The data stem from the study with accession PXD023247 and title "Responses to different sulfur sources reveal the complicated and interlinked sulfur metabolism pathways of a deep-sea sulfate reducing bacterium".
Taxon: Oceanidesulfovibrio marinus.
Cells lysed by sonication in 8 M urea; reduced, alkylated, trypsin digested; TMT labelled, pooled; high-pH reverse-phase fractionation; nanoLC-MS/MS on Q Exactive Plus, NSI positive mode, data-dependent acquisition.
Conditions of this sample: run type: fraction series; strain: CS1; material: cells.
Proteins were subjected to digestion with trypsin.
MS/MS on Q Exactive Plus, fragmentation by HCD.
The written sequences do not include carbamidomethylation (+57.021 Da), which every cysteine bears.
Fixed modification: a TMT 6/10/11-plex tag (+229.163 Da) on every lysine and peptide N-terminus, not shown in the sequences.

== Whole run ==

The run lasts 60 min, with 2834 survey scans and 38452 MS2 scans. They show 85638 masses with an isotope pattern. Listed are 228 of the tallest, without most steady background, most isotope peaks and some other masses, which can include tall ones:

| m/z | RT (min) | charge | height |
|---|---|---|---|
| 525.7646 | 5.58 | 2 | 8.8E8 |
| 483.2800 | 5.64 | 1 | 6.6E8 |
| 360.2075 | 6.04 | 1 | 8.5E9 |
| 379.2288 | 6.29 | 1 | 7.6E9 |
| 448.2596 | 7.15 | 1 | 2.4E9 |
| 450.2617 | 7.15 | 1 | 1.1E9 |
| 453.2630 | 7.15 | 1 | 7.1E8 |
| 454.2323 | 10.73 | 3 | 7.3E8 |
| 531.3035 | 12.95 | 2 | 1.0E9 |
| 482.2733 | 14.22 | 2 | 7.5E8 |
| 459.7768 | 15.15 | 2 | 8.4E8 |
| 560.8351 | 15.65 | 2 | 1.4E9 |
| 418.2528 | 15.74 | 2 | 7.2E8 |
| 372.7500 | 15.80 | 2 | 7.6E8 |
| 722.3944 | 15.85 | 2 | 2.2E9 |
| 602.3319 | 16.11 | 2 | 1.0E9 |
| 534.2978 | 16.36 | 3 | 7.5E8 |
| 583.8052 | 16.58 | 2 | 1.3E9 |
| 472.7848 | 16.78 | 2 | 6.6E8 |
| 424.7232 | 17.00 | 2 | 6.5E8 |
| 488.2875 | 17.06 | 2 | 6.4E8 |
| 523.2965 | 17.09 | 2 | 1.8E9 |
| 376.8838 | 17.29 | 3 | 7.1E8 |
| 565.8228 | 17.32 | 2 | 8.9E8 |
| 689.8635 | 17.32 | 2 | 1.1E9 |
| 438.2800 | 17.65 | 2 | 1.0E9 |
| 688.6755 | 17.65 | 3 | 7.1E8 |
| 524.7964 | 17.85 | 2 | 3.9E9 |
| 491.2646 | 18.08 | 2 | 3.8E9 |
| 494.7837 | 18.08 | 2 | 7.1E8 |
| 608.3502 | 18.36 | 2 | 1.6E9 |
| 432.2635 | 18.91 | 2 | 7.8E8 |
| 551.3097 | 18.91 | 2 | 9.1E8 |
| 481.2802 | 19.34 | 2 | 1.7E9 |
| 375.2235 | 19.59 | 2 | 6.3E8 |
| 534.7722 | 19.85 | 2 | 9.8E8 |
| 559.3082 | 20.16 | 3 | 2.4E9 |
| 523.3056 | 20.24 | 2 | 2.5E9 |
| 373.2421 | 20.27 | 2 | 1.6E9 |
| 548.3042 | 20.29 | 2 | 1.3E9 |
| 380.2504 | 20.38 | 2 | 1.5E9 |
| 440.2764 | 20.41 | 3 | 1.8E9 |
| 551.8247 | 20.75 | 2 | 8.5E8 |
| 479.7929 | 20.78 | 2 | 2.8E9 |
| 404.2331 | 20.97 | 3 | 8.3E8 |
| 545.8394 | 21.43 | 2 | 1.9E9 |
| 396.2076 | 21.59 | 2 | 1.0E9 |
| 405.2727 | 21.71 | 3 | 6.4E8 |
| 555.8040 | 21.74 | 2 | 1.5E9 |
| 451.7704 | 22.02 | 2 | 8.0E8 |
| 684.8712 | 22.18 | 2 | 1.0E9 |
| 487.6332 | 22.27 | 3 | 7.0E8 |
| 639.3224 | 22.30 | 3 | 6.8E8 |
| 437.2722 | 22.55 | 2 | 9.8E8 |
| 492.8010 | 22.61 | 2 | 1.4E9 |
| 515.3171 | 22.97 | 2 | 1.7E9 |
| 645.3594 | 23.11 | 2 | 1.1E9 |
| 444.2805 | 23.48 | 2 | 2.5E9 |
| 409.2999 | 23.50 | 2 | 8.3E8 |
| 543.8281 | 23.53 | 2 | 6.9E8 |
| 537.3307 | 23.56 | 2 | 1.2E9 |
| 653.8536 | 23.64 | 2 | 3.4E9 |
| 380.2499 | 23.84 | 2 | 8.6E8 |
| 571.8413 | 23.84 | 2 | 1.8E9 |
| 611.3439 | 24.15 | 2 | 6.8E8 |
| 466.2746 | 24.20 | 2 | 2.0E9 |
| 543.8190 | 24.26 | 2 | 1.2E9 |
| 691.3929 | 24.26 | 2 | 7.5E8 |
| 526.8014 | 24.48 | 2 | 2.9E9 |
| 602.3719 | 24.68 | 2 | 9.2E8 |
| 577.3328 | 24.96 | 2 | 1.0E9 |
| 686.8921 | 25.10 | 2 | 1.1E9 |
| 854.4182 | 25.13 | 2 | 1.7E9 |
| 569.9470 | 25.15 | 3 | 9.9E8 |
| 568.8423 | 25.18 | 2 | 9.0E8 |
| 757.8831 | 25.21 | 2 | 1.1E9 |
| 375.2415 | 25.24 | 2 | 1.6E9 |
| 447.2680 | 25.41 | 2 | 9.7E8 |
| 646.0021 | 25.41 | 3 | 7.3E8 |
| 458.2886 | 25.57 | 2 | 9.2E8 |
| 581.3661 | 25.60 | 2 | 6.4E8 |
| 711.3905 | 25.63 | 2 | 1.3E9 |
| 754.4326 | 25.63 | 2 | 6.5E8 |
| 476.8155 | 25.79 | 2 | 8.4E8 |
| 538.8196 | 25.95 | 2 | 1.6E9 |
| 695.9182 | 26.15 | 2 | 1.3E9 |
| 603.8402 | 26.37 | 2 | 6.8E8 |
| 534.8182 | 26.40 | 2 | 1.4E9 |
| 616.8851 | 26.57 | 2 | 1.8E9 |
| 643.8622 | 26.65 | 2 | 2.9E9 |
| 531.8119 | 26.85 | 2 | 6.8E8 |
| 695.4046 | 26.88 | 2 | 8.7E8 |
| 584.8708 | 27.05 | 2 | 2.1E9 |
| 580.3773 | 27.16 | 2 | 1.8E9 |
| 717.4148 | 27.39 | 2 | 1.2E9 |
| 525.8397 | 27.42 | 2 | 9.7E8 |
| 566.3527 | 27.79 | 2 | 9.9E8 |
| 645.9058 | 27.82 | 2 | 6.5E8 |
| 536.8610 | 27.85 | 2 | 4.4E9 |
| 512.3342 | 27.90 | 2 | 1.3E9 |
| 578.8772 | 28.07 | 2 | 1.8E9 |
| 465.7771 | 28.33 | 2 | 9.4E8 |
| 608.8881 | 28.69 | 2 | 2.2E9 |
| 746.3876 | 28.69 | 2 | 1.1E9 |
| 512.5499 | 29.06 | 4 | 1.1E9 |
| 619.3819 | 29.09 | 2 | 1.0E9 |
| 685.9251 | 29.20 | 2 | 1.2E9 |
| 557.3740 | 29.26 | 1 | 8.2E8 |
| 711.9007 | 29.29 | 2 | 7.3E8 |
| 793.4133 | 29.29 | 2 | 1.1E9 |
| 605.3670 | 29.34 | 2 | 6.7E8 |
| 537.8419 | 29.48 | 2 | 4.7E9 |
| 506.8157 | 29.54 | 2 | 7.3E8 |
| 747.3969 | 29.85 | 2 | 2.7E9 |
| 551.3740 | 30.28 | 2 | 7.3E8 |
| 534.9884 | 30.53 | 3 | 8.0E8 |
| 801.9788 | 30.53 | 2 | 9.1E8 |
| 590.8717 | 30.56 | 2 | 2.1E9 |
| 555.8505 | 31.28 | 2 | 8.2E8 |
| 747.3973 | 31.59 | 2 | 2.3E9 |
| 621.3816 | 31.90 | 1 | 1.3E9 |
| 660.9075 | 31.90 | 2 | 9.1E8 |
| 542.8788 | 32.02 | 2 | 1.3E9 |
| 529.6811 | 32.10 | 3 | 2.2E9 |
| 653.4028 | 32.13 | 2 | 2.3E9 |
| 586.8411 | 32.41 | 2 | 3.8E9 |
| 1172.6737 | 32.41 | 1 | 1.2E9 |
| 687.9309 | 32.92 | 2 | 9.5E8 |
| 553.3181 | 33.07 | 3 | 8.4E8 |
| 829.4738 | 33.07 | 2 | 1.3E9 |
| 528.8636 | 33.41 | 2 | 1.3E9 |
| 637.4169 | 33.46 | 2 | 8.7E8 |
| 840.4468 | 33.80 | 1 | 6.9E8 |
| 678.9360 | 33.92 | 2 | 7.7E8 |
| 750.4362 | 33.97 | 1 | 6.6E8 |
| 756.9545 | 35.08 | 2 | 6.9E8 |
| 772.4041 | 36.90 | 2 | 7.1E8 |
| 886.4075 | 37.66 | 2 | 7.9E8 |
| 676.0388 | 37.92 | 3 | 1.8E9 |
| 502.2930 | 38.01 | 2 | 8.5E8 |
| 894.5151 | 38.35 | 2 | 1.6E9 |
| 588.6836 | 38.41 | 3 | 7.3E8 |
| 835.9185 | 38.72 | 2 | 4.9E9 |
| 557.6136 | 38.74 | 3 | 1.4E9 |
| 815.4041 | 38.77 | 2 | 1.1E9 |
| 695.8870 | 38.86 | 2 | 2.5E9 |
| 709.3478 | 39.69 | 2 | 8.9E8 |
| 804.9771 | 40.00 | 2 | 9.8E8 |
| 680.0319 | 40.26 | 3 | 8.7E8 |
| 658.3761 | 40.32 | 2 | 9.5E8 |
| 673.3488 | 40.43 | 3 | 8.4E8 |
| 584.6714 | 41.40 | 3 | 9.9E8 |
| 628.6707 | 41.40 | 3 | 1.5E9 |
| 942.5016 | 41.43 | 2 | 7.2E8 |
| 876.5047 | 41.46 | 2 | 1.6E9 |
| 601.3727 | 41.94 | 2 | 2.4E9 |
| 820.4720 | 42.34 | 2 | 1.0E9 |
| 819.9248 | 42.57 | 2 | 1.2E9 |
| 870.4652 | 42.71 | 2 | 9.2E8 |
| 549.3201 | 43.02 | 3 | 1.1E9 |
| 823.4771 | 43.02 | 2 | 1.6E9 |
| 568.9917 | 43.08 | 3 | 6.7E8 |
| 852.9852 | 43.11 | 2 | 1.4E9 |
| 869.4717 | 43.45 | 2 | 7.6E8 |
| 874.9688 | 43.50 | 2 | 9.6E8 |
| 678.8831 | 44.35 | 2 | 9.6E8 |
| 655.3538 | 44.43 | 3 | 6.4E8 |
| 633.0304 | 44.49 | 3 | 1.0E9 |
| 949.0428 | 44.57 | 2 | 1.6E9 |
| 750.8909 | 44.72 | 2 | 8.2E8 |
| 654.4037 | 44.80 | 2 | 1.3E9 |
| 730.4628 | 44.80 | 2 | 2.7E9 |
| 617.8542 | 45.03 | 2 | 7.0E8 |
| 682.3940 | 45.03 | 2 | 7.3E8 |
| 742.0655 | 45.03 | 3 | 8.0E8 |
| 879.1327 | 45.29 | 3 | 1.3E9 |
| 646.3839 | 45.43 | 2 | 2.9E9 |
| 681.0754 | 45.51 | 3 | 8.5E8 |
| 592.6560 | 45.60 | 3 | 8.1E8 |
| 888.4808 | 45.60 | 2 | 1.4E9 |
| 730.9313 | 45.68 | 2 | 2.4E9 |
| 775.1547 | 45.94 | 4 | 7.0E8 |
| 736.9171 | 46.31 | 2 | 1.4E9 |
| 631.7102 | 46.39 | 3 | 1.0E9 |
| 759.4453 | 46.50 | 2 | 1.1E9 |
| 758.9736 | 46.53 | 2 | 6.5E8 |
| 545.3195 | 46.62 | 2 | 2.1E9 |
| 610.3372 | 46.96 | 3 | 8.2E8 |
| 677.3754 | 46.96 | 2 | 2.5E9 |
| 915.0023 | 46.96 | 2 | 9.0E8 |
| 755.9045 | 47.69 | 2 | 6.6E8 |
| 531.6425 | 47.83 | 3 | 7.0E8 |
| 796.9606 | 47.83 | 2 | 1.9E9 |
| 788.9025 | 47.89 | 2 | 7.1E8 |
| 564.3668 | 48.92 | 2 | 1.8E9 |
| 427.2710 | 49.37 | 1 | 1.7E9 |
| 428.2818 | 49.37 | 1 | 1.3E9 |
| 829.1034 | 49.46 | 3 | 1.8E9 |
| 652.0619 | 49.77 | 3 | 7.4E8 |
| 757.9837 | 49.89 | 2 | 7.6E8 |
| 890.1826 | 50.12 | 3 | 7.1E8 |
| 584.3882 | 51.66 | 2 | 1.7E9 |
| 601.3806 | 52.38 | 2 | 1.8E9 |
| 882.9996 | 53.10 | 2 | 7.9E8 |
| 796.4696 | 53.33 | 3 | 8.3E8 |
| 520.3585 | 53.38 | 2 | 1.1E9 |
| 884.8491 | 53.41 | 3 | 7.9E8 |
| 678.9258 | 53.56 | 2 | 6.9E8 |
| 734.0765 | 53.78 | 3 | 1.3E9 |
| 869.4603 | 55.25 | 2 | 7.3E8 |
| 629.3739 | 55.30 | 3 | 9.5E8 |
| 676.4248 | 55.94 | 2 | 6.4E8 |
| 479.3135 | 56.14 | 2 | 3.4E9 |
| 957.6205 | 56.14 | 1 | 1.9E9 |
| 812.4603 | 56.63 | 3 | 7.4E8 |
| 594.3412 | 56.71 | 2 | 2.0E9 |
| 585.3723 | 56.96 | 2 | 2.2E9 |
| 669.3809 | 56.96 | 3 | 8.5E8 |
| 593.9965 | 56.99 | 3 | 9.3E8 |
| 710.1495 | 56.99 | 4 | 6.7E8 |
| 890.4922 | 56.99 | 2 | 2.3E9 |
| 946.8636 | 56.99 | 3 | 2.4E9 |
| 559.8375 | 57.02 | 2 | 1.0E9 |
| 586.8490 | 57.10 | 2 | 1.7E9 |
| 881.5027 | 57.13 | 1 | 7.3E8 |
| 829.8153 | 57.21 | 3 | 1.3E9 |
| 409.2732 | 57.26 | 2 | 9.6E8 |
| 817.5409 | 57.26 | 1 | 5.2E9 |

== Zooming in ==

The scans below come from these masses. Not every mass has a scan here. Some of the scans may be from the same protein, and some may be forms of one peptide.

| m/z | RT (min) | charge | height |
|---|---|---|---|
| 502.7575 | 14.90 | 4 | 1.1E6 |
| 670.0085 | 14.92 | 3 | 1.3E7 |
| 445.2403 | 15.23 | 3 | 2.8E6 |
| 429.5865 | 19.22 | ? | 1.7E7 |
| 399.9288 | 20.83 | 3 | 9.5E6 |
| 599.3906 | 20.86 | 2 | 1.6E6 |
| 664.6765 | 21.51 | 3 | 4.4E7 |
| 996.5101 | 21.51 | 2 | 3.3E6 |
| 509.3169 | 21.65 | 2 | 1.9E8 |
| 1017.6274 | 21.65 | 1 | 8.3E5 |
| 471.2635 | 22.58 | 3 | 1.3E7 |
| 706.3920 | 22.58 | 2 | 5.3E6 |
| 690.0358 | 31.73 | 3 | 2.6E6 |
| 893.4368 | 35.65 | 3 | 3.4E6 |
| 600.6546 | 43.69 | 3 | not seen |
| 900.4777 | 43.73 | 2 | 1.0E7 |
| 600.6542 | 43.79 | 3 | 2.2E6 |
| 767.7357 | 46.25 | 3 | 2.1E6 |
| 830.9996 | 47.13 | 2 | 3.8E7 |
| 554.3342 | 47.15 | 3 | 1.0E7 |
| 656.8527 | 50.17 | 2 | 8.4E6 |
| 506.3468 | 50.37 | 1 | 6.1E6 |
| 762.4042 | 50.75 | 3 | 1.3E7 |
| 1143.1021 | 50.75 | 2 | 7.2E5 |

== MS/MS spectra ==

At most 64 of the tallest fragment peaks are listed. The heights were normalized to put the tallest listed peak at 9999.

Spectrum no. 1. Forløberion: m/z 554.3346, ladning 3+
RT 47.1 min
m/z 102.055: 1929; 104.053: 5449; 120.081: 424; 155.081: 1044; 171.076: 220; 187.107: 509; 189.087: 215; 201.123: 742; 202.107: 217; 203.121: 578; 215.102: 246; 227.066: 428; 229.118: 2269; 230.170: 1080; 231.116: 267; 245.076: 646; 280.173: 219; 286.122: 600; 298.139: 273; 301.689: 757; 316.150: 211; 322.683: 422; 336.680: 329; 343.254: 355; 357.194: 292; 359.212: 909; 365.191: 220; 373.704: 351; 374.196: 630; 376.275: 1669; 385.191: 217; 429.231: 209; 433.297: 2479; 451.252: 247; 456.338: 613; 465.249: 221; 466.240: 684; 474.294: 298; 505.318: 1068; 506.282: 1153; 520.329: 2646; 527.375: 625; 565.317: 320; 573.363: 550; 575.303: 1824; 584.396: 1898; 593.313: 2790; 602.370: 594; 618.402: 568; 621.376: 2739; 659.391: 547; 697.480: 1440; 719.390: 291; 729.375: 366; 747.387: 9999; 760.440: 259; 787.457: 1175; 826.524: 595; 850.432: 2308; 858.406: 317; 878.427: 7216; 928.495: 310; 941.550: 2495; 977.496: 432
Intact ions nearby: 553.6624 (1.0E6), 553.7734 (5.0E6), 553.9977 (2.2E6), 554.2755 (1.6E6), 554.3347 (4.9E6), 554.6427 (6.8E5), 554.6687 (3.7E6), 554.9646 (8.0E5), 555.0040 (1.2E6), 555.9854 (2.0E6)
Peak annotations:
y1: 376.275
y2: 433.297
y3: 520.329
y4: 621.376
b1: 343.254
b2: 456.338
b3: 527.375
b4: 584.396
b5: 697.480
b6: 826.524
b7: 941.550
int(DVT-H2O): 298.139
int(DVT): 316.150
imm(E): 102.055
cleaved tag: 230.170
Putative peptide: LIAGLEDVTSGK (0.99)
Source protein: ABC transporter ATP-binding protein (DQK91_11135, A0A6P1ZG30)

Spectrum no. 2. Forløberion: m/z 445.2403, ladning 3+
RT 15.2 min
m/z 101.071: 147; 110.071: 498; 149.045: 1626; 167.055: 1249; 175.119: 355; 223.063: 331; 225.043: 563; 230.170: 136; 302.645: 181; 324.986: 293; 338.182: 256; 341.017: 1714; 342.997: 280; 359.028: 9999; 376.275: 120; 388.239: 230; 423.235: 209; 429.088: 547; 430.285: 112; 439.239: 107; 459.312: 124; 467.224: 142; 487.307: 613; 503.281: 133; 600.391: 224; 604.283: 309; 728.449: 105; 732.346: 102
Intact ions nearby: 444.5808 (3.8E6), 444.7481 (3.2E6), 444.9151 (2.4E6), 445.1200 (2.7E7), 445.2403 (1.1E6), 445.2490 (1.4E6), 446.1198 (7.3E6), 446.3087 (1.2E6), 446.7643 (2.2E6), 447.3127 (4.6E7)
Peak annotations:
y1: 175.119
y3: 423.235
b2: 430.285
prec-H2O+++: 439.239
imm(H): 110.071
cleaved tag: 230.170
Putative peptide: SLTNEHTFR (0.90)
Source protein: Aminoglycoside phosphotransferase family protein (E8L03_16440, A0ABX6NIM5)

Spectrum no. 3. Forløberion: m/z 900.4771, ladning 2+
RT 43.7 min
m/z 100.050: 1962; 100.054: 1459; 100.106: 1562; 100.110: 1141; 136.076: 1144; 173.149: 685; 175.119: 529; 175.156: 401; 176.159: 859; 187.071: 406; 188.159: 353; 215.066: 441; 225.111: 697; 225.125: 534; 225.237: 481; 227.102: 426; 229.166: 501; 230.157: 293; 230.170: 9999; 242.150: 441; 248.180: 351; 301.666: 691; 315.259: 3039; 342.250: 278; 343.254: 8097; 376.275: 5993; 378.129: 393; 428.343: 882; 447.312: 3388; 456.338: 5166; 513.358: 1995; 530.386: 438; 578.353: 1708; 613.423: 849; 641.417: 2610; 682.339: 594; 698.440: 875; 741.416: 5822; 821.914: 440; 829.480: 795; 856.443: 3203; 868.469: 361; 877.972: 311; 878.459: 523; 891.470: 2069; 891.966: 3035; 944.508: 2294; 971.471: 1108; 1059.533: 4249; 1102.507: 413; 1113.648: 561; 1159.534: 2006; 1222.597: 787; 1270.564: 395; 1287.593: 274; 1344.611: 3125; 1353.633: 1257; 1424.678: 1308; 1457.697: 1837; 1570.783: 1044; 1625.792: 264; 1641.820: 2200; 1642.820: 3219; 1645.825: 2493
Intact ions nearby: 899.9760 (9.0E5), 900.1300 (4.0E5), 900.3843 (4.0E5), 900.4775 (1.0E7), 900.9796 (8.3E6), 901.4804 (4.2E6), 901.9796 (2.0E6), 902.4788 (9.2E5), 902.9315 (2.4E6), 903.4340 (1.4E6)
Peak annotations:
y1: 376.275
y2: 447.312
y3: 578.353
y4: 741.416
y5: 856.443
y6: 971.471
y7: 1102.507
y8: 1159.534
y9: 1287.593
y10: 1344.611
y11: 1457.697
b1: 343.254
b2: 456.338
b3: 513.358
b4: 641.417
b5: 698.440
b6: 829.480
b7: 944.508
b8: 1059.533
b9: 1222.597
b10: 1353.633
b11: 1424.678
y9-NH3: 1270.564
a1: 315.259
a2: 428.343
a4: 613.423
prec-H2O++: 891.470
prec-NH3++: 891.966
imm(Y): 136.076
cleaved tag: 230.170
Putative peptide: LLGQGMDDYMAK (0.99)
Source protein: histidine kinase (DQK91_03960, A0A6P1ZL53)

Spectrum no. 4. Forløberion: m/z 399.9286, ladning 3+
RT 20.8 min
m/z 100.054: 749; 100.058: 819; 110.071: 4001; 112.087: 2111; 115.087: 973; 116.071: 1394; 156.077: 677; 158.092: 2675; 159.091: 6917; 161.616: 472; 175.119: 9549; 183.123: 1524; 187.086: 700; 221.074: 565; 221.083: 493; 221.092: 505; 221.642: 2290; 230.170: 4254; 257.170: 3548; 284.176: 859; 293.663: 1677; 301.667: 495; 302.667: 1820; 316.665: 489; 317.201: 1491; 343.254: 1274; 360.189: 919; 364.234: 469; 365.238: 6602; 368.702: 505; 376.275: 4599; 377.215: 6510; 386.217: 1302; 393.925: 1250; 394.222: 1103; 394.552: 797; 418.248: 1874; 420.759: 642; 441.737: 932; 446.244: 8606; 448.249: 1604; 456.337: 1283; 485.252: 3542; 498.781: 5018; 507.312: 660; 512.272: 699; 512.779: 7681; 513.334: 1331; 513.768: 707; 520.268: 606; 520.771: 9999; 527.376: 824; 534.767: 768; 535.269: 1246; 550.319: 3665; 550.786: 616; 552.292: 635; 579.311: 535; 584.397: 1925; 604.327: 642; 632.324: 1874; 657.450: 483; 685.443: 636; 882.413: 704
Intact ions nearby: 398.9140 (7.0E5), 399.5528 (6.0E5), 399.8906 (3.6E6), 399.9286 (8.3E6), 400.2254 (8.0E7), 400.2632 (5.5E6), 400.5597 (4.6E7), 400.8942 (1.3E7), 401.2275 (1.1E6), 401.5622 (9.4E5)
Peak annotations:
y1: 376.275
y2: 513.334
y2++: 257.170
b1: 343.254
b2: 456.337
b3: 527.376
b4: 584.397
b5: 685.443
a5: 657.450
prec-H2O+++: 393.925
imm(H): 110.071
cleaved tag: 230.170
Putative peptide: LIAGTHK (0.99)
Source protein: NAD(P)/FAD-dependent oxidoreductase (E8L03_06070, A0ABX6NKQ7)

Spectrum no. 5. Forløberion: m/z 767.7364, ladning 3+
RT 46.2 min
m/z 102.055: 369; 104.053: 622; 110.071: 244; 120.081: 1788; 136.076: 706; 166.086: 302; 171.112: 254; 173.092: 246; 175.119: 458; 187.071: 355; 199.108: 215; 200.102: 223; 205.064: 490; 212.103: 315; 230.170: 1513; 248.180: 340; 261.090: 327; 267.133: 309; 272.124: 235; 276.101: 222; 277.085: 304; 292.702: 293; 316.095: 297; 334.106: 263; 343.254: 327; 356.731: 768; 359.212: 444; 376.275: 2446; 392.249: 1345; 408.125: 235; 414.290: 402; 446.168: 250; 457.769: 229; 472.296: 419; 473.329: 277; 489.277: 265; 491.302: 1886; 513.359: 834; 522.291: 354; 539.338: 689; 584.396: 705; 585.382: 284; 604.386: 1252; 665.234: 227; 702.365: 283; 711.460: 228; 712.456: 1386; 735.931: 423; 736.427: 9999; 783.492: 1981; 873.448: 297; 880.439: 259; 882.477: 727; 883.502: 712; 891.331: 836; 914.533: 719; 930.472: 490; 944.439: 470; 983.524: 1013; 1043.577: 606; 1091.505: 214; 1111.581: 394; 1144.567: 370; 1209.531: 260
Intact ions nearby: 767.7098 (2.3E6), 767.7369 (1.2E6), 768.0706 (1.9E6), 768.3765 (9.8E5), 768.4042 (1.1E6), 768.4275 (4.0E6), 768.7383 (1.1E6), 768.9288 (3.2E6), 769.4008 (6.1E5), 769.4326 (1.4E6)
Peak annotations:
y1: 376.275
y2: 491.302
y3: 604.386
y5: 882.477
y6: 983.524
y8: 1111.581
b2: 414.290
b3: 513.359
b4: 584.396
b5: 712.456
b6: 783.492
b7: 914.533
b8: 1043.577
int(M(+15.99)GA): 276.101
int(EM(+15.99)G-H2O): 316.095
int(EM(+15.99)G): 334.106
int(MEM(+15.99)): 408.125
imm(E): 102.055
imm(M): 104.053
imm(Y): 136.076
cleaved tag: 230.170
Putative peptide: AIVAQAMEM(+15.99)GATDYIDK (0.99)
Source protein: histidine kinase (DQK91_03960, A0A6P1ZL53)

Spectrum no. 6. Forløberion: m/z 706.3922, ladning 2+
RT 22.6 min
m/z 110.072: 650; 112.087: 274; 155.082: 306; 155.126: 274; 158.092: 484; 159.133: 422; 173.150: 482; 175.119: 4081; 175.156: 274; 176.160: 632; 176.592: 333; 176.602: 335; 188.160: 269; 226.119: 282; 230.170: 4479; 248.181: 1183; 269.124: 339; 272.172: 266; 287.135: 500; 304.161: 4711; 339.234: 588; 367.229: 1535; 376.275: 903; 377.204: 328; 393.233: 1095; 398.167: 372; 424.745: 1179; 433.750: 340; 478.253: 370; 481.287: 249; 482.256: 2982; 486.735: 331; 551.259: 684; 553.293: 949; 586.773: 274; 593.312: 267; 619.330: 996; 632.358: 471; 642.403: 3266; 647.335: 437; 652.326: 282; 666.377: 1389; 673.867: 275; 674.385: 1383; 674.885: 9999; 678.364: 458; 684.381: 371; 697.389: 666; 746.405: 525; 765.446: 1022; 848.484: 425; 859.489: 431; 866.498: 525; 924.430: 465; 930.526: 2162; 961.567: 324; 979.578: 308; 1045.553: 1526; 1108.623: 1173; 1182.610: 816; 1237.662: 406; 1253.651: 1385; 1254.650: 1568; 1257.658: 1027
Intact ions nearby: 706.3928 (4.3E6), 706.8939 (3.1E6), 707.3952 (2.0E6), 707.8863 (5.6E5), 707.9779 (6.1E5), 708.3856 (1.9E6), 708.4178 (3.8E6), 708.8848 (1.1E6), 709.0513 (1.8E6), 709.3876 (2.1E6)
Peak annotations:
y1: 175.119
y2: 304.161
y5: 647.335
y6: 746.405
y7: 859.489
y8: 930.526
y9: 1045.553
b1: 367.229
b2: 482.256
b3: 553.293
b4: 666.377
b5: 765.446
b6: 866.498
b6++: 433.750
b7: 979.578
b8: 1108.623
b9: 1237.662
b9++: 619.330
y1-NH3: 158.092
y2-NH3: 287.135
b6-H2O: 848.484
b6-H2O++: 424.745
b7-H2O: 961.567
b7-H2O++: 481.287
a1: 339.234
prec-H2O++: 697.389
imm(H): 110.072
imm(R-NH3): 112.087
cleaved tag: 230.170
Putative peptide: HDAIVTLEER (0.99)
Source protein: HD domain-containing protein (DQK91_18200, A0A6P1ZFM1)

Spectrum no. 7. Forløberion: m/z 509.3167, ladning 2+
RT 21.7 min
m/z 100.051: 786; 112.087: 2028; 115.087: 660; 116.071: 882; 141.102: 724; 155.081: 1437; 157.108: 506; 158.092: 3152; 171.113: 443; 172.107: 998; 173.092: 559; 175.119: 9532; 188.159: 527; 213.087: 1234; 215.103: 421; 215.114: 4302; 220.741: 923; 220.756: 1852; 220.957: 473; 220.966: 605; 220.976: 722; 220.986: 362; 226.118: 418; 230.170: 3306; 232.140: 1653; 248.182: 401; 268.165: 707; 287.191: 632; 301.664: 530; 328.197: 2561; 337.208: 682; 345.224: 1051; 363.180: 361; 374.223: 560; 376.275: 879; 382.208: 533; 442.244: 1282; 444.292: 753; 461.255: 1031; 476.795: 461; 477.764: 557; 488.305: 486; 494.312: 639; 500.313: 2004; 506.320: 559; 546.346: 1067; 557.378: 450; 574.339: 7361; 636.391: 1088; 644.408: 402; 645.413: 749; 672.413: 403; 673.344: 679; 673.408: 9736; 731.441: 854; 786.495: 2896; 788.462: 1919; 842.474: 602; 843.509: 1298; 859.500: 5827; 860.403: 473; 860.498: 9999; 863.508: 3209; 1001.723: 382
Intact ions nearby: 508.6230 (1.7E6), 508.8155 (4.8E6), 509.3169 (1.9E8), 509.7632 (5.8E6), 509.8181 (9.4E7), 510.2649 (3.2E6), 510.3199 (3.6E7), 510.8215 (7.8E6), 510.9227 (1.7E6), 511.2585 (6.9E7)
Peak annotations:
y1: 175.119
y2: 232.140
y3: 345.224
y4: 444.292
y5: 557.378
y6: 644.408
y7: 731.441
b1: 287.191
b2: 374.223
b3: 461.255
b4: 574.339
b5: 673.408
b6: 786.495
b7: 843.509
y1-H2O: 157.108
y1-NH3: 158.092
y2-NH3: 215.114
y3-NH3: 328.197
a4: 546.346
a5: 645.413
prec-H2O++: 500.313
int(IG): 171.113
imm(R-NH3): 112.087
cleaved tag: 230.170
Putative peptide: GSSIVIGR (0.99)
Source protein: Ferrous iron transporter FeoA-like domain-containing protein (DQK91_19650, A0A6P1ZBR8)

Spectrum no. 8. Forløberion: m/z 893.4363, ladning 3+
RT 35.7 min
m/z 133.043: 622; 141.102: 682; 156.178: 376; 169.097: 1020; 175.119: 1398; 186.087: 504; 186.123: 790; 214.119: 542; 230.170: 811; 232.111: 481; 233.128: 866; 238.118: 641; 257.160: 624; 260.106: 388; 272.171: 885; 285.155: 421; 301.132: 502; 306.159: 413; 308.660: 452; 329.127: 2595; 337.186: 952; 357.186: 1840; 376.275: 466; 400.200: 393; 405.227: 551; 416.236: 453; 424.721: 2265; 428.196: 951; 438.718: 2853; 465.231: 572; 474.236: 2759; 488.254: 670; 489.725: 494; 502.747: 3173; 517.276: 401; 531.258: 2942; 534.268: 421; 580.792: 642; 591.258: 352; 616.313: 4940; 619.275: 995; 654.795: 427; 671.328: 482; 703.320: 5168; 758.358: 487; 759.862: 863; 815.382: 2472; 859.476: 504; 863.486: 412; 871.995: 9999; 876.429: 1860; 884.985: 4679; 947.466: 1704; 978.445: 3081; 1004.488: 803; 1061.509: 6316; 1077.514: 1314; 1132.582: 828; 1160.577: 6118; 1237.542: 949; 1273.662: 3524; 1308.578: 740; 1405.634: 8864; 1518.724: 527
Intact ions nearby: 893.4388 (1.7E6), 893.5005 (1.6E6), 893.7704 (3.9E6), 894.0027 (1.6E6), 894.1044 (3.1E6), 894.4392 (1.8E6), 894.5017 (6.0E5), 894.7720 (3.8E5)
Peak annotations:
y1: 175.119
y2: 306.159
y3: 405.227
y4: 534.268
y5: 671.328
y6: 758.358
y7: 815.382
y8: 978.445
y8++: 489.725
y9: 1077.514
y10: 1237.542
y10++: 619.275
y11: 1308.578
y11++: 654.795
y12: 1405.634
y12++: 703.320
y13: 1518.724
y13++: 759.862
b2: 488.254
b3: 616.313
b5: 876.429
b6: 947.466
b7: 1004.488
b8: 1061.509
b9: 1160.577
b10: 1273.662
a9: 1132.582
int(PA-CO): 141.102
int(PA): 169.097
int(AGG): 186.087
int(GGV): 214.119
int(CV-CO): 232.111
int(CV): 260.106
int(AGGV): 285.155
int(PAC): 329.127
int(PACV): 428.196
int(PACVY): 591.258
imm(C(cam)): 133.043
cleaved tag: 230.170
Putative peptide: EEQPYAGGVIPACVYGSHEVMR (0.99)
Source protein: NAD(P)/FAD-dependent oxidoreductase (E8L03_06070, A0ABX6NKQ7)

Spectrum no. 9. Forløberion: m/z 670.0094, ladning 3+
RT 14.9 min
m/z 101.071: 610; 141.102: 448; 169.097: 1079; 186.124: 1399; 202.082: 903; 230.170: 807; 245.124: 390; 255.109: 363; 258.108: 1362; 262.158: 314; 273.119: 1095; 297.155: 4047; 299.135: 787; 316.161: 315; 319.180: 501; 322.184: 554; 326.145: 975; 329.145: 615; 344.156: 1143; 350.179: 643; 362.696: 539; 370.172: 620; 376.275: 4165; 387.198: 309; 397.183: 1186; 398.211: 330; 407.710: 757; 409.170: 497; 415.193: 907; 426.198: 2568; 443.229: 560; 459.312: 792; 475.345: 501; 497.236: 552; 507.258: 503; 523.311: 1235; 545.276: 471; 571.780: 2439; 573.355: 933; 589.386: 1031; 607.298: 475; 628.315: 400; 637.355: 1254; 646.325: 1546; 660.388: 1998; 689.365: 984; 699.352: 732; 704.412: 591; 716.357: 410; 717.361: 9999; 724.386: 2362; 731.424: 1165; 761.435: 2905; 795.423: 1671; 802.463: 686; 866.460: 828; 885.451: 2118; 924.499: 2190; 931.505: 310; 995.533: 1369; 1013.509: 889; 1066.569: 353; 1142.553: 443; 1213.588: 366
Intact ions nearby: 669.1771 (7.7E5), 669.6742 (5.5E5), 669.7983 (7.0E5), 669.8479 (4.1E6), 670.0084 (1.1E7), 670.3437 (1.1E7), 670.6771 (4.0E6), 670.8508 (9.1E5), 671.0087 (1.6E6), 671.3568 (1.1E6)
Peak annotations:
y1: 376.275
y2: 523.311
y2++: 262.158
y3: 637.355
y3++: 319.180
y4: 724.386
y4++: 362.696
y5: 795.423
y5++: 398.211
y6: 866.460
b3: 545.276
b4: 646.325
b5: 717.361
b7: 885.451
b8: 1013.509
b9: 1142.553
b10: 1213.588
y2-CH4SO: 459.312
y3-CH4SO: 573.355
y4-CH4SO: 660.388
y5-CH4SO: 731.424
y6-CH4SO: 802.463
y7-CH4SO: 931.505
b4-H2O: 628.315
b5-H2O: 699.352
a5: 689.365
int(AP-CO): 141.102
int(AP): 169.097
int(SN): 202.082
int(ASN-H2O): 255.109
int(QE): 258.108
int(ASN): 273.119
int(PAQ): 297.155
int(AQE): 329.145
int(AASN): 344.156
int(PAQE): 426.198
int(PAQEA): 497.236
imm(Q): 101.071
cleaved tag: 230.170
Putative peptide: GEETAPAQEAASNM(+15.99)K (0.99)
Source protein: Ferrous iron transporter FeoA-like domain-containing protein (DQK91_19650, A0A6P1ZBR8)

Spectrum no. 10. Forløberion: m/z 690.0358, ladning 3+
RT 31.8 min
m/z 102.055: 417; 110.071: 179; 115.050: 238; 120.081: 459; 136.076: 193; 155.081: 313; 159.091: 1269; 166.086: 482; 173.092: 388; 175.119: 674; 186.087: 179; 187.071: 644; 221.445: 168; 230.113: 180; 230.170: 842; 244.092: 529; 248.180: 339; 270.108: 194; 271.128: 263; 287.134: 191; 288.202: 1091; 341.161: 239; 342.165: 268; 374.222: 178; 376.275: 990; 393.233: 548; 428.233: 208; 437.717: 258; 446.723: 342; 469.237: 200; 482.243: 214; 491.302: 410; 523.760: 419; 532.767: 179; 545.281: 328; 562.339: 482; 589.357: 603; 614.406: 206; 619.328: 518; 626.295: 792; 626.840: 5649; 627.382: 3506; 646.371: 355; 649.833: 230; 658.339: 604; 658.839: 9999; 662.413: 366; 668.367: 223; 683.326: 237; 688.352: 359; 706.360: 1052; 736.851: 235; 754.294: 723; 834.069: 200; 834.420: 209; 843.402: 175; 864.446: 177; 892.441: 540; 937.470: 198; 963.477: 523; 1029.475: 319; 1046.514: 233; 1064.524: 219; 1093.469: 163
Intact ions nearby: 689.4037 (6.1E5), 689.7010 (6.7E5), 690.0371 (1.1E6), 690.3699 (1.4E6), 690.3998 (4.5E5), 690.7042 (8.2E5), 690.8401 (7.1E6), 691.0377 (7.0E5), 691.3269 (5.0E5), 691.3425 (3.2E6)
Peak annotations:
y1: 376.275
y2: 491.302
y3: 562.339
b4: 614.406
imm(E): 102.055
cleaved tag: 230.170
Putative peptide: AVLTM(+15.99)ESGETIEADK (0.90)
Source protein: NAD(P)/FAD-dependent oxidoreductase (E8L03_06070, A0ABX6NKQ7)

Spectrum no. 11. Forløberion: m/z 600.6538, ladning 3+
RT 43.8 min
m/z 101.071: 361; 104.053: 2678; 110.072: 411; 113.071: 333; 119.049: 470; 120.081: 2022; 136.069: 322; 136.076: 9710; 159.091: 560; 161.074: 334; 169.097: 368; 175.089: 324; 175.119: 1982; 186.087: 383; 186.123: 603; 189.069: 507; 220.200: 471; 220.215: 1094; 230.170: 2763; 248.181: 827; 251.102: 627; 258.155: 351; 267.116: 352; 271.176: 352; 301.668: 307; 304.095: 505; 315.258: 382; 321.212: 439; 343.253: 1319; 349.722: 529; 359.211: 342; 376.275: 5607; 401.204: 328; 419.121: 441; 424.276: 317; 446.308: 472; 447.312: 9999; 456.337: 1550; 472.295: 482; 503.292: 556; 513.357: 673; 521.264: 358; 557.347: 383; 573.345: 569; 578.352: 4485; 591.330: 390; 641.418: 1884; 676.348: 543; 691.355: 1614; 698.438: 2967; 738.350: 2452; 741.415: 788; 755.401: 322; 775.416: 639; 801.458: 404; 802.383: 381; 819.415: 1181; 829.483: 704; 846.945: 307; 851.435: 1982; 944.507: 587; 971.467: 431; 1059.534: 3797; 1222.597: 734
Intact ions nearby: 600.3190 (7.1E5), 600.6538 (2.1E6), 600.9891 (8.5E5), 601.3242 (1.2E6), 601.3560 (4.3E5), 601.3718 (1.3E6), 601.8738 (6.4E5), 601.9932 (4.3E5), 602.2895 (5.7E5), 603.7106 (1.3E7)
The same neutral mass as scan 3, at another charge and at about the same time. Shared peaks include scan 3's b7, b8, b9, y1, y2, y3, y4 and y6.
Peak annotations:
y1: 376.275
y2: 447.312
y3: 578.352
y4: 741.415
y6: 971.467
b1: 343.253
b2: 456.337
b3: 513.357
b4: 641.418
b5: 698.438
b6: 829.483
b7: 944.507
b8: 1059.534
b9: 1222.597
a1: 315.258
int(GM-CO): 161.074
int(GQ): 186.087
int(GM): 189.069
int(GMD): 304.095
int(GMDD): 419.121
imm(Q): 101.071
imm(M): 104.053
imm(Y): 136.076
cleaved tag: 230.170
Putative peptide: LLGQGMDDYMAK (0.99)
Source protein: histidine kinase (DQK91_03960, A0A6P1ZL53)

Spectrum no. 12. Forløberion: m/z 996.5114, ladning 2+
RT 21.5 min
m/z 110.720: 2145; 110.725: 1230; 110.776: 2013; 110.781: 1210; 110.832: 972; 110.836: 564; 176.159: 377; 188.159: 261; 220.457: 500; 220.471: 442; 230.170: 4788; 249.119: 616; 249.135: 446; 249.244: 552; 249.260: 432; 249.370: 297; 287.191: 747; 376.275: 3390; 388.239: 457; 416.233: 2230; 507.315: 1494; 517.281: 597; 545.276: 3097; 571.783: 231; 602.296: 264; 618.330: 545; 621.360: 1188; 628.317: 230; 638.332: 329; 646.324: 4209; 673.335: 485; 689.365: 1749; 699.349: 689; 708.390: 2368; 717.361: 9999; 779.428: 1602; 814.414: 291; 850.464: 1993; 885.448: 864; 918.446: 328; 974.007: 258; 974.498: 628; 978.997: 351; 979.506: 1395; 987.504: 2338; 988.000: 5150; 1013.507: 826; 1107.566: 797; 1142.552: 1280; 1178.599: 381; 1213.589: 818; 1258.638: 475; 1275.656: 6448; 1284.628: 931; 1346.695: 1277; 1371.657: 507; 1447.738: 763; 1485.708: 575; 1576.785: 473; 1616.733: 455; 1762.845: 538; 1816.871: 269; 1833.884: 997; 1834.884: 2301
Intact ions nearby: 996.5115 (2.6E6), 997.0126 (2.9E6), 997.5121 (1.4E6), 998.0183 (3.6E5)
Against scan 9, this peptide measures about 16.00 Da lighter. Shared peaks include that scan's b3, b4, b5, b7, b8, b9, b10 and y1. Shifted by that mass: that scan's y2 to 507.315, y3 to 621.360, y4 to 708.390, y5 to 779.428, y6 to 850.464.
Peak annotations:
y1: 376.275
y2: 507.315
y3: 621.360
y4: 708.390
y5: 779.428
y6: 850.464
y7: 979.506
y8: 1107.566
y9: 1178.599
y10: 1275.656
y10++: 638.332
y11: 1346.695
y12: 1447.738
y13: 1576.785
b1: 287.191
b2: 416.233
b3: 545.276
b4: 646.324
b5: 717.361
b6: 814.414
b7: 885.448
b8: 1013.507
b9: 1142.552
b10: 1213.589
b11: 1284.628
b12: 1371.657
b13: 1485.708
b14: 1616.733
y10-NH3: 1258.638
b4-H2O: 628.317
b5-H2O: 699.349
a2: 388.239
a3: 517.281
a4: 618.330
a5: 689.365
prec-H2O++: 987.504
prec-NH3++: 988.000
cleaved tag: 230.170
Putative peptide: GEETAPAQEAASNMK (0.99)
Source protein: Ferrous iron transporter FeoA-like domain-containing protein (DQK91_19650, A0A6P1ZBR8)

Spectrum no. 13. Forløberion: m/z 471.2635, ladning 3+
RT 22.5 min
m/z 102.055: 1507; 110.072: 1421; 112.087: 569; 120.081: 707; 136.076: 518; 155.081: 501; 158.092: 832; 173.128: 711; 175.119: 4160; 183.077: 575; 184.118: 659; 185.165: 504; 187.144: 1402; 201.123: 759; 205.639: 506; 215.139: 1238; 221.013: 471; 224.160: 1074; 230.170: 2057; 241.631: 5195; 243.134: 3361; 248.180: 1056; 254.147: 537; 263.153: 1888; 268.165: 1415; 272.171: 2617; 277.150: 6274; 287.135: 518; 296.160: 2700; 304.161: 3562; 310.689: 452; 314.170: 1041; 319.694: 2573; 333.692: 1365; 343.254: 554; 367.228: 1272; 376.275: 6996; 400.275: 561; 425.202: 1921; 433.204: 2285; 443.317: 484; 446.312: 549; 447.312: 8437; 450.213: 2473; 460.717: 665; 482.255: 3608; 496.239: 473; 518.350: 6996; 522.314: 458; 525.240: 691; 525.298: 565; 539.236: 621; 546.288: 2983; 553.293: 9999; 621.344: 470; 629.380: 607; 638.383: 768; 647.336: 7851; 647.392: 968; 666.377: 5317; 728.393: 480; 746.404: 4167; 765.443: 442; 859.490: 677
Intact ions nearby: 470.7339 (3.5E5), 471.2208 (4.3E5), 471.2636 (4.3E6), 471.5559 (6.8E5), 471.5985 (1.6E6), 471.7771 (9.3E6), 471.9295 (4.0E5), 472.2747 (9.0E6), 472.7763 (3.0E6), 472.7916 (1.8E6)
Same neutral mass as scan 6, at another charge and at about the same time. Recurring here: that scan's b3, b4, b5, y1, y2, y5, y6 and y7.
Peak annotations:
y1: 175.119
y2: 304.161
y3: 433.204
y4: 546.288
y5: 647.336
y6: 746.404
y7: 859.490
b1: 367.228
b1++: 184.118
b2: 482.255
b2++: 241.631
b3: 553.293
b3++: 277.150
b4: 666.377
b4++: 333.692
b5: 765.443
y1-NH3: 158.092
y2-NH3: 287.135
y6-H2O: 728.393
a3: 525.298
a4: 638.383
int(VT-CO): 173.128
int(TL-CO): 187.144
int(VT): 201.123
int(TL): 215.139
int(LE): 243.134
imm(E): 102.055
imm(H): 110.072
imm(R-NH3): 112.087
cleaved tag: 230.170
Putative peptide: HDAIVTLEER (0.99)
Source protein: HD domain-containing protein (DQK91_18200, A0A6P1ZFM1)

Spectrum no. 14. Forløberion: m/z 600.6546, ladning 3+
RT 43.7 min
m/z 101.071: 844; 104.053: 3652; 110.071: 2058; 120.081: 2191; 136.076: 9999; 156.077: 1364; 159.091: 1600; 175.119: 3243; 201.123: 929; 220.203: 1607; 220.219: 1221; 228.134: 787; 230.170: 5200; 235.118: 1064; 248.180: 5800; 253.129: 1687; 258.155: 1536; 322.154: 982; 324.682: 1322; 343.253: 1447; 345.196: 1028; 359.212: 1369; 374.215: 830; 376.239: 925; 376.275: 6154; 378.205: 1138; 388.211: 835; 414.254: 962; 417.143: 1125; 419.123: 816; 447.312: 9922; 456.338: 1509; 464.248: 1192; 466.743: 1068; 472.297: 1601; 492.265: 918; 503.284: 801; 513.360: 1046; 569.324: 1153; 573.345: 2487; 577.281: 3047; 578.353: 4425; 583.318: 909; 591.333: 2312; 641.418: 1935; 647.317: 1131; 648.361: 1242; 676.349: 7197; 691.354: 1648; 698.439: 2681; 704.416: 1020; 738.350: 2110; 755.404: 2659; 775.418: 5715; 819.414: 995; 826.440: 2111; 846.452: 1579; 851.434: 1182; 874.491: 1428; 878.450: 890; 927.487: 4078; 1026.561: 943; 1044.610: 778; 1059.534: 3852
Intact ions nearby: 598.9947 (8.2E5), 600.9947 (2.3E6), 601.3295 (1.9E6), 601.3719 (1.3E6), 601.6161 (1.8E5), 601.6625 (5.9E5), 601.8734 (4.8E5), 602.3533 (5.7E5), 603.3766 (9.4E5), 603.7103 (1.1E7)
Same neutral mass as scan 3, in a different charge state and at about the same time. Shared peaks include that scan's b2, b3, b4, b5, b8, y1, y2 and y3.
Peak annotations:
y1: 376.275
y2: 447.312
y3: 578.353
b1: 343.253
b2: 456.338
b3: 513.360
b4: 641.418
b5: 698.439
b8: 1059.534
b7-NH3: 927.487
int(GMDD): 419.123
imm(Q): 101.071
imm(M): 104.053
imm(Y): 136.076
cleaved tag: 230.170
Putative peptide: LLGQGMDDYMAK (0.99)
Source protein: histidine kinase (DQK91_03960, A0A6P1ZL53)

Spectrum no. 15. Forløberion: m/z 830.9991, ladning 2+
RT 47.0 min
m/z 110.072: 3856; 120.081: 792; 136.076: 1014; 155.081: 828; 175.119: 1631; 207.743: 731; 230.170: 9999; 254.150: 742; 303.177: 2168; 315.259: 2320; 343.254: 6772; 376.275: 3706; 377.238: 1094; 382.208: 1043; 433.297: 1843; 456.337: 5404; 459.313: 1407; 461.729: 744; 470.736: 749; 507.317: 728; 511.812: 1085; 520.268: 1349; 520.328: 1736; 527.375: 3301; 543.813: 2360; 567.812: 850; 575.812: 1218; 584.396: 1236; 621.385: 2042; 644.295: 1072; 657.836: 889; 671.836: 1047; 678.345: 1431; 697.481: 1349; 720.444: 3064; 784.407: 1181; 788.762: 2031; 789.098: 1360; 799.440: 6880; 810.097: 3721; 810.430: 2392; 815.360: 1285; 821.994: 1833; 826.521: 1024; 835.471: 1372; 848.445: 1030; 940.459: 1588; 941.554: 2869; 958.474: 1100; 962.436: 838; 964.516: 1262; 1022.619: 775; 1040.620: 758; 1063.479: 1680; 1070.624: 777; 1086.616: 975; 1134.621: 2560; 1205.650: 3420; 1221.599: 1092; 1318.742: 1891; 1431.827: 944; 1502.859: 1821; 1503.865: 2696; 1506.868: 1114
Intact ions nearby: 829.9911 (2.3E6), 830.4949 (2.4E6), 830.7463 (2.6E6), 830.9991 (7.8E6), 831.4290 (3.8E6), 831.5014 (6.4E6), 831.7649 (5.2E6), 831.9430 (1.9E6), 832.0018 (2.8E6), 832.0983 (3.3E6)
The same neutral mass as scan 1, in a different charge state and at about the same time. The peaks in common include scan 1's b3, b4, b5, b6, b7, y1, y2 and y3.
Peak annotations:
y1: 376.275
y2: 433.297
y3: 520.328
y5: 720.444
y6: 835.471
y7: 964.516
y9: 1134.621
y9++: 567.812
y10: 1205.650
y11: 1318.742
b1: 343.254
b2: 456.337
b3: 527.375
b4: 584.396
b5: 697.481
b6: 826.521
b7: 941.554
b8: 1040.620
b8-H2O: 1022.619
a1: 315.259
prec-H2O++: 821.994
cleaved tag: 230.170
Putative peptide: LIAGLEDVTSGK (0.99)
Source protein: ABC transporter ATP-binding protein (DQK91_11135, A0A6P1ZG30)

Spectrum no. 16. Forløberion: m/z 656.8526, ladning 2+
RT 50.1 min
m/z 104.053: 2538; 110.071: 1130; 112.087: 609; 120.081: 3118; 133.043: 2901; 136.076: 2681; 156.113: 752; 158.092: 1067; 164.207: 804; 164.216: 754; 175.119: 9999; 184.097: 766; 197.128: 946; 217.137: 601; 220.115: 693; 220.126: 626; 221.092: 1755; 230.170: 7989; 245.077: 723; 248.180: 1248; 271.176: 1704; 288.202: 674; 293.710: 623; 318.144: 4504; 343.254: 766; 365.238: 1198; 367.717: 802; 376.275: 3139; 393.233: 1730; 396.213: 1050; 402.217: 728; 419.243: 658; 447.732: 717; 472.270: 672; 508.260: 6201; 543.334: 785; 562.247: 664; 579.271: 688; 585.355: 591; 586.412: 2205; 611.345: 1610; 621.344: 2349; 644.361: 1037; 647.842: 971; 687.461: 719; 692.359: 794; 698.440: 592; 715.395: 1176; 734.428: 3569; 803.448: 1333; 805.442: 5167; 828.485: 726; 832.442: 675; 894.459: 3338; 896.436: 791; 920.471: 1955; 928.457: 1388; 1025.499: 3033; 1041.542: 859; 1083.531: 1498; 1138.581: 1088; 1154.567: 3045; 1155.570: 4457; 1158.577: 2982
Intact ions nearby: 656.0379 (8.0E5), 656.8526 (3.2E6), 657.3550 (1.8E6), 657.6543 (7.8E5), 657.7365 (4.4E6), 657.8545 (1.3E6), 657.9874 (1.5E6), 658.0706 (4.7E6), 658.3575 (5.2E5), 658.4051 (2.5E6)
Peak annotations:
y1: 175.119
y2: 288.202
y3: 419.243
y4: 579.271
y5: 692.359
y6: 805.442
y7: 920.471
b1: 393.233
b2: 508.260
b3: 621.344
b4: 734.428
b5: 894.459
b6: 1025.499
b7: 1138.581
y1-NH3: 158.092
y2-NH3: 271.176
y3-NH3: 402.217
y4-NH3: 562.247
a1: 365.238
prec-H2O++: 647.842
imm(M): 104.053
imm(R-NH3): 112.087
imm(C(cam)): 133.043
imm(Y): 136.076
cleaved tag: 230.170
Putative peptide: YDLLCMIR (0.99)
Source protein: dTDP-4-dehydrorhamnose reductase (E8L03_01295, A0ABX6NAM6)

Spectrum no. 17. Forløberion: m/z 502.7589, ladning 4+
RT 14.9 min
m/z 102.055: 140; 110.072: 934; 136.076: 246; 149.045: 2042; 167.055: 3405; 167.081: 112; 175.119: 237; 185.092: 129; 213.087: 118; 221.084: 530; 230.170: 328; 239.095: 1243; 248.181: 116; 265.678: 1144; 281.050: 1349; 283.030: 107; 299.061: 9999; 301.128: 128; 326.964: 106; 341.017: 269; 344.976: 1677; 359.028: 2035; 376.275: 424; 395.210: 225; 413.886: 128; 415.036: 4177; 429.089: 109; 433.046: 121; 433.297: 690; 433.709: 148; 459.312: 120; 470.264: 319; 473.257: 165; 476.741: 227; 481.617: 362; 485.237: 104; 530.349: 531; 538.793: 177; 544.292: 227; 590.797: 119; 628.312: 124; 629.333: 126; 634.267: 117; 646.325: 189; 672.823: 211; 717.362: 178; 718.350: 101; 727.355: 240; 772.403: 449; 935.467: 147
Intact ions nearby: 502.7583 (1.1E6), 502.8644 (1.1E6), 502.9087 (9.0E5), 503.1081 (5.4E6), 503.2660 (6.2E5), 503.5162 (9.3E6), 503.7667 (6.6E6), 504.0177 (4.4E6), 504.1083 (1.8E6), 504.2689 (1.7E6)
Same neutral mass as scan 9, at another charge and at about the same time. Shared peaks include scan 9's b4, b5 and y1.
Peak annotations:
y1: 376.275
b4: 646.325
b5: 717.362
y2-CH4SO: 459.312
b4-H2O: 628.312
imm(E): 102.055
cleaved tag: 230.170
Putative peptide: GEETAPAQEAASNM(+15.99)K (0.60)
Source protein: Ferrous iron transporter FeoA-like domain-containing protein (DQK91_19650, A0A6P1ZBR8), if the peptide is right
Probable second peptide in the scan: QDALDYHSQGHPGK/4 at m/z 503.52, with y2 433.297, b2 473.257, y3 530.349, b3 544.292, b5 772.403, b6 935.467

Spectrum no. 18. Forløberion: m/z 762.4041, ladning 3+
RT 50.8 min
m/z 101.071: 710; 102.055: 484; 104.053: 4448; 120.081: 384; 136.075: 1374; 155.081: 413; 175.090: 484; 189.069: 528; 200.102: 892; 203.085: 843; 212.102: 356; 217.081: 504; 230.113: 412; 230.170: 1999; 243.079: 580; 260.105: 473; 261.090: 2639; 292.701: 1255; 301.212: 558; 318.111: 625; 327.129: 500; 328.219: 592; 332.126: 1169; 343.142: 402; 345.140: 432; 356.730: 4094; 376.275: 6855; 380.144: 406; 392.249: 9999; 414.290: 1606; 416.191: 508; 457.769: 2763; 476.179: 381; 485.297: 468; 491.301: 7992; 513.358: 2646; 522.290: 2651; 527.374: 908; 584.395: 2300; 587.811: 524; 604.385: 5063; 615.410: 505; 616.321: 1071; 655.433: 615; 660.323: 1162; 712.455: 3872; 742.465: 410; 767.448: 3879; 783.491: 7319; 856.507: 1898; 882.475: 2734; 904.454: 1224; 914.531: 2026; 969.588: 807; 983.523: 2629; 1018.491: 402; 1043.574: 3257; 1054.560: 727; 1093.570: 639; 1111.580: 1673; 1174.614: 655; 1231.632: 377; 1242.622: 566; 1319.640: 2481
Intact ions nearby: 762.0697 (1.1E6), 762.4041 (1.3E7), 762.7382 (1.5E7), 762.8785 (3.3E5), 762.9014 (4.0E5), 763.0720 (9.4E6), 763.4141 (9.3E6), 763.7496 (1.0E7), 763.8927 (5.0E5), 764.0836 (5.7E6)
Against scan 5, this peptide measures about 16.00 Da lighter. The peaks in common include that scan's b7, b8, y1, y2, y3, y5, y6 and y8.
Peak annotations:
y1: 376.275
y2: 491.301
y3: 604.385
y4: 767.448
y5: 882.475
y6: 983.523
y7: 1054.560
y8: 1111.580
y9: 1242.622
b2: 414.290
b3: 513.358
b4: 584.395
b5: 712.455
b6: 783.491
b7: 914.531
b8: 1043.574
b9: 1174.614
b10: 1231.632
y8-H2O: 1093.570
int(AM-CO): 175.090
int(MG): 189.069
int(AQ): 200.102
int(AM): 203.085
int(GAT-H2O): 212.102
int(TD): 217.081
int(GAT): 230.113
int(ME-H2O): 243.079
int(MGA): 260.105
int(ME): 261.090
int(EMG): 318.111
int(AME): 332.126
int(GATD): 345.140
int(TDY): 380.144
imm(Q): 101.071
imm(E): 102.055
imm(M): 104.053
imm(Y): 136.075
cleaved tag: 230.170
Putative peptide: AIVAQAMEMGATDYIDK (0.99)
Source protein: histidine kinase (DQK91_03960, A0A6P1ZL53)

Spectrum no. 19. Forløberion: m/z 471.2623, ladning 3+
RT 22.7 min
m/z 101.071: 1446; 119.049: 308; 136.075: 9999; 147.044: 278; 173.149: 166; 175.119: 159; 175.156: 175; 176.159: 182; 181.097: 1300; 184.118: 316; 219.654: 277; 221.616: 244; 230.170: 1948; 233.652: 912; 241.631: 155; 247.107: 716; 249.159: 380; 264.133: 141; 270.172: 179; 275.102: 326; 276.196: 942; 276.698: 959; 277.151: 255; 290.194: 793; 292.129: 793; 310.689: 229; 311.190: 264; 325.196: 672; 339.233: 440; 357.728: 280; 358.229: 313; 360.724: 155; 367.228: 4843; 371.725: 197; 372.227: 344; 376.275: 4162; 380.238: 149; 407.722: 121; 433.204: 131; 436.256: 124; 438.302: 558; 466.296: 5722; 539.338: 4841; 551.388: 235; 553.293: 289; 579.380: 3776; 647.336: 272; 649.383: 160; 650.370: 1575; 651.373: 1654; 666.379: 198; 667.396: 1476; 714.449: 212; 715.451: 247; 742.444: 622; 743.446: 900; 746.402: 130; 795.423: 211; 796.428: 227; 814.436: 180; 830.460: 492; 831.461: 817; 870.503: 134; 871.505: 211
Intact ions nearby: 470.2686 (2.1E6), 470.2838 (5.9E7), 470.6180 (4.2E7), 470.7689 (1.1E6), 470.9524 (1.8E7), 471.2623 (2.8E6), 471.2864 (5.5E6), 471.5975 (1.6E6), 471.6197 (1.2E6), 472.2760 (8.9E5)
The same precursor as scan 13 and at about the same time. Shared peaks include scan 13's b2++, b3, b3++, b4, y1, y3, y5 and y6.
Peak annotations:
y1: 175.119
y3: 433.204
y5: 647.336
y6: 746.402
b1: 367.228
b1++: 184.118
b2++: 241.631
b3: 553.293
b3++: 277.151
b4: 666.379
a1: 339.233
cleaved tag: 230.170
Putative peptide: HDAIVTLEER (0.90)
Source protein: HD domain-containing protein (DQK91_18200, A0A6P1ZFM1)
Probable second peptide in the scan: HVLYQYK/3 at m/z 470.28, with y1 376.275, b2 466.296, y2 539.338, b3 579.380, y3 667.396, b4 742.444, y4 830.460, b5 870.503

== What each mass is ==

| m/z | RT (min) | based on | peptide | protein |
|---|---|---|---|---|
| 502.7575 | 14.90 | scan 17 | GEETAPAQEAASNM(+15.99)K (uncertain) | Ferrous iron transporter FeoA-like domain-containing protein (A0A6P1ZBR8), if the peptide is right |
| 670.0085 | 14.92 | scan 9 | GEETAPAQEAASNM(+15.99)K | Ferrous iron transporter FeoA-like domain-containing protein (A0A6P1ZBR8) |
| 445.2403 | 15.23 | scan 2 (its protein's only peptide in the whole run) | SLTNEHTFR | Aminoglycoside phosphotransferase family protein (A0ABX6NIM5) (rests on one peptide) |
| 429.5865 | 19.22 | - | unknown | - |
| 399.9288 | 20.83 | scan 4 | LIAGTHK | NAD(P)/FAD-dependent oxidoreductase (A0ABX6NKQ7) |
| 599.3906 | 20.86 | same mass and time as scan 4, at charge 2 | LIAGTHK | NAD(P)/FAD-dependent oxidoreductase (A0ABX6NKQ7) |
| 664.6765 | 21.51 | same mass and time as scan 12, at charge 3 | GEETAPAQEAASNMK | Ferrous iron transporter FeoA-like domain-containing protein (A0A6P1ZBR8) |
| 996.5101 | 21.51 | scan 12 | GEETAPAQEAASNMK | Ferrous iron transporter FeoA-like domain-containing protein (A0A6P1ZBR8) |
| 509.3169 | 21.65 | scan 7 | GSSIVIGR | Ferrous iron transporter FeoA-like domain-containing protein (A0A6P1ZBR8) |
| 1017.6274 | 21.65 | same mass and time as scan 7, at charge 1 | GSSIVIGR | Ferrous iron transporter FeoA-like domain-containing protein (A0A6P1ZBR8) |
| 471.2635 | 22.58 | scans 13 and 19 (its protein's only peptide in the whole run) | HDAIVTLEER | HD domain-containing protein (A0A6P1ZFM1) (rests on one peptide) |
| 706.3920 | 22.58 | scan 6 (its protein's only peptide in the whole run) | HDAIVTLEER | HD domain-containing protein (A0A6P1ZFM1) (rests on one peptide) |
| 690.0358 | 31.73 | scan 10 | AVLTM(+15.99)ESGETIEADK | NAD(P)/FAD-dependent oxidoreductase (A0ABX6NKQ7) |
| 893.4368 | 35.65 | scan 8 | EEQPYAGGVIPACVYGSHEVMR | NAD(P)/FAD-dependent oxidoreductase (A0ABX6NKQ7) |
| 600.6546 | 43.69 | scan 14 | LLGQGMDDYMAK | histidine kinase (A0A6P1ZL53) |
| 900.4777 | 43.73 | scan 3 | LLGQGMDDYMAK | histidine kinase (A0A6P1ZL53) |
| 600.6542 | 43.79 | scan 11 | LLGQGMDDYMAK | histidine kinase (A0A6P1ZL53) |
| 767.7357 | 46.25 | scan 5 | AIVAQAMEM(+15.99)GATDYIDK | histidine kinase (A0A6P1ZL53) |
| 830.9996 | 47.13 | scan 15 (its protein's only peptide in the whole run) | LIAGLEDVTSGK | ABC transporter ATP-binding protein (A0A6P1ZG30) (rests on one peptide) |
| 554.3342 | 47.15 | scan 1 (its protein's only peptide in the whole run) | LIAGLEDVTSGK | ABC transporter ATP-binding protein (A0A6P1ZG30) (rests on one peptide) |
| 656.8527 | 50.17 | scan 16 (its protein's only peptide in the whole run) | YDLLCMIR | dTDP-4-dehydrorhamnose reductase (A0ABX6NAM6) (rests on one peptide) |
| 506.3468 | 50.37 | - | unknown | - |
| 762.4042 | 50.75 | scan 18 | AIVAQAMEMGATDYIDK | histidine kinase (A0A6P1ZL53) |
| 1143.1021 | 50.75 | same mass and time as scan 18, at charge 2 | AIVAQAMEMGATDYIDK | histidine kinase (A0A6P1ZL53) |

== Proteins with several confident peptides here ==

- Scans 3, 5, 11, 14 and 18: 2 peptides of histidine kinase (DQK91_03960, A0A6P1ZL53). These scans cover residues 105-121 and 634-645 of its 665 residues.
- Scans 4, 8 and 10: 3 peptides of NAD(P)/FAD-dependent oxidoreductase (E8L03_06070, A0ABX6NKQ7). These scans cover residues 91-97, 248-262 and 334-355 of its 458 residues.
- Scans 7, 9 and 12: 2 peptides of Ferrous iron transporter FeoA-like domain-containing protein (DQK91_19650, A0A6P1ZBR8). These scans cover residues 114-121 and 138-152 of its 172 residues. Scan 17 may belong here too.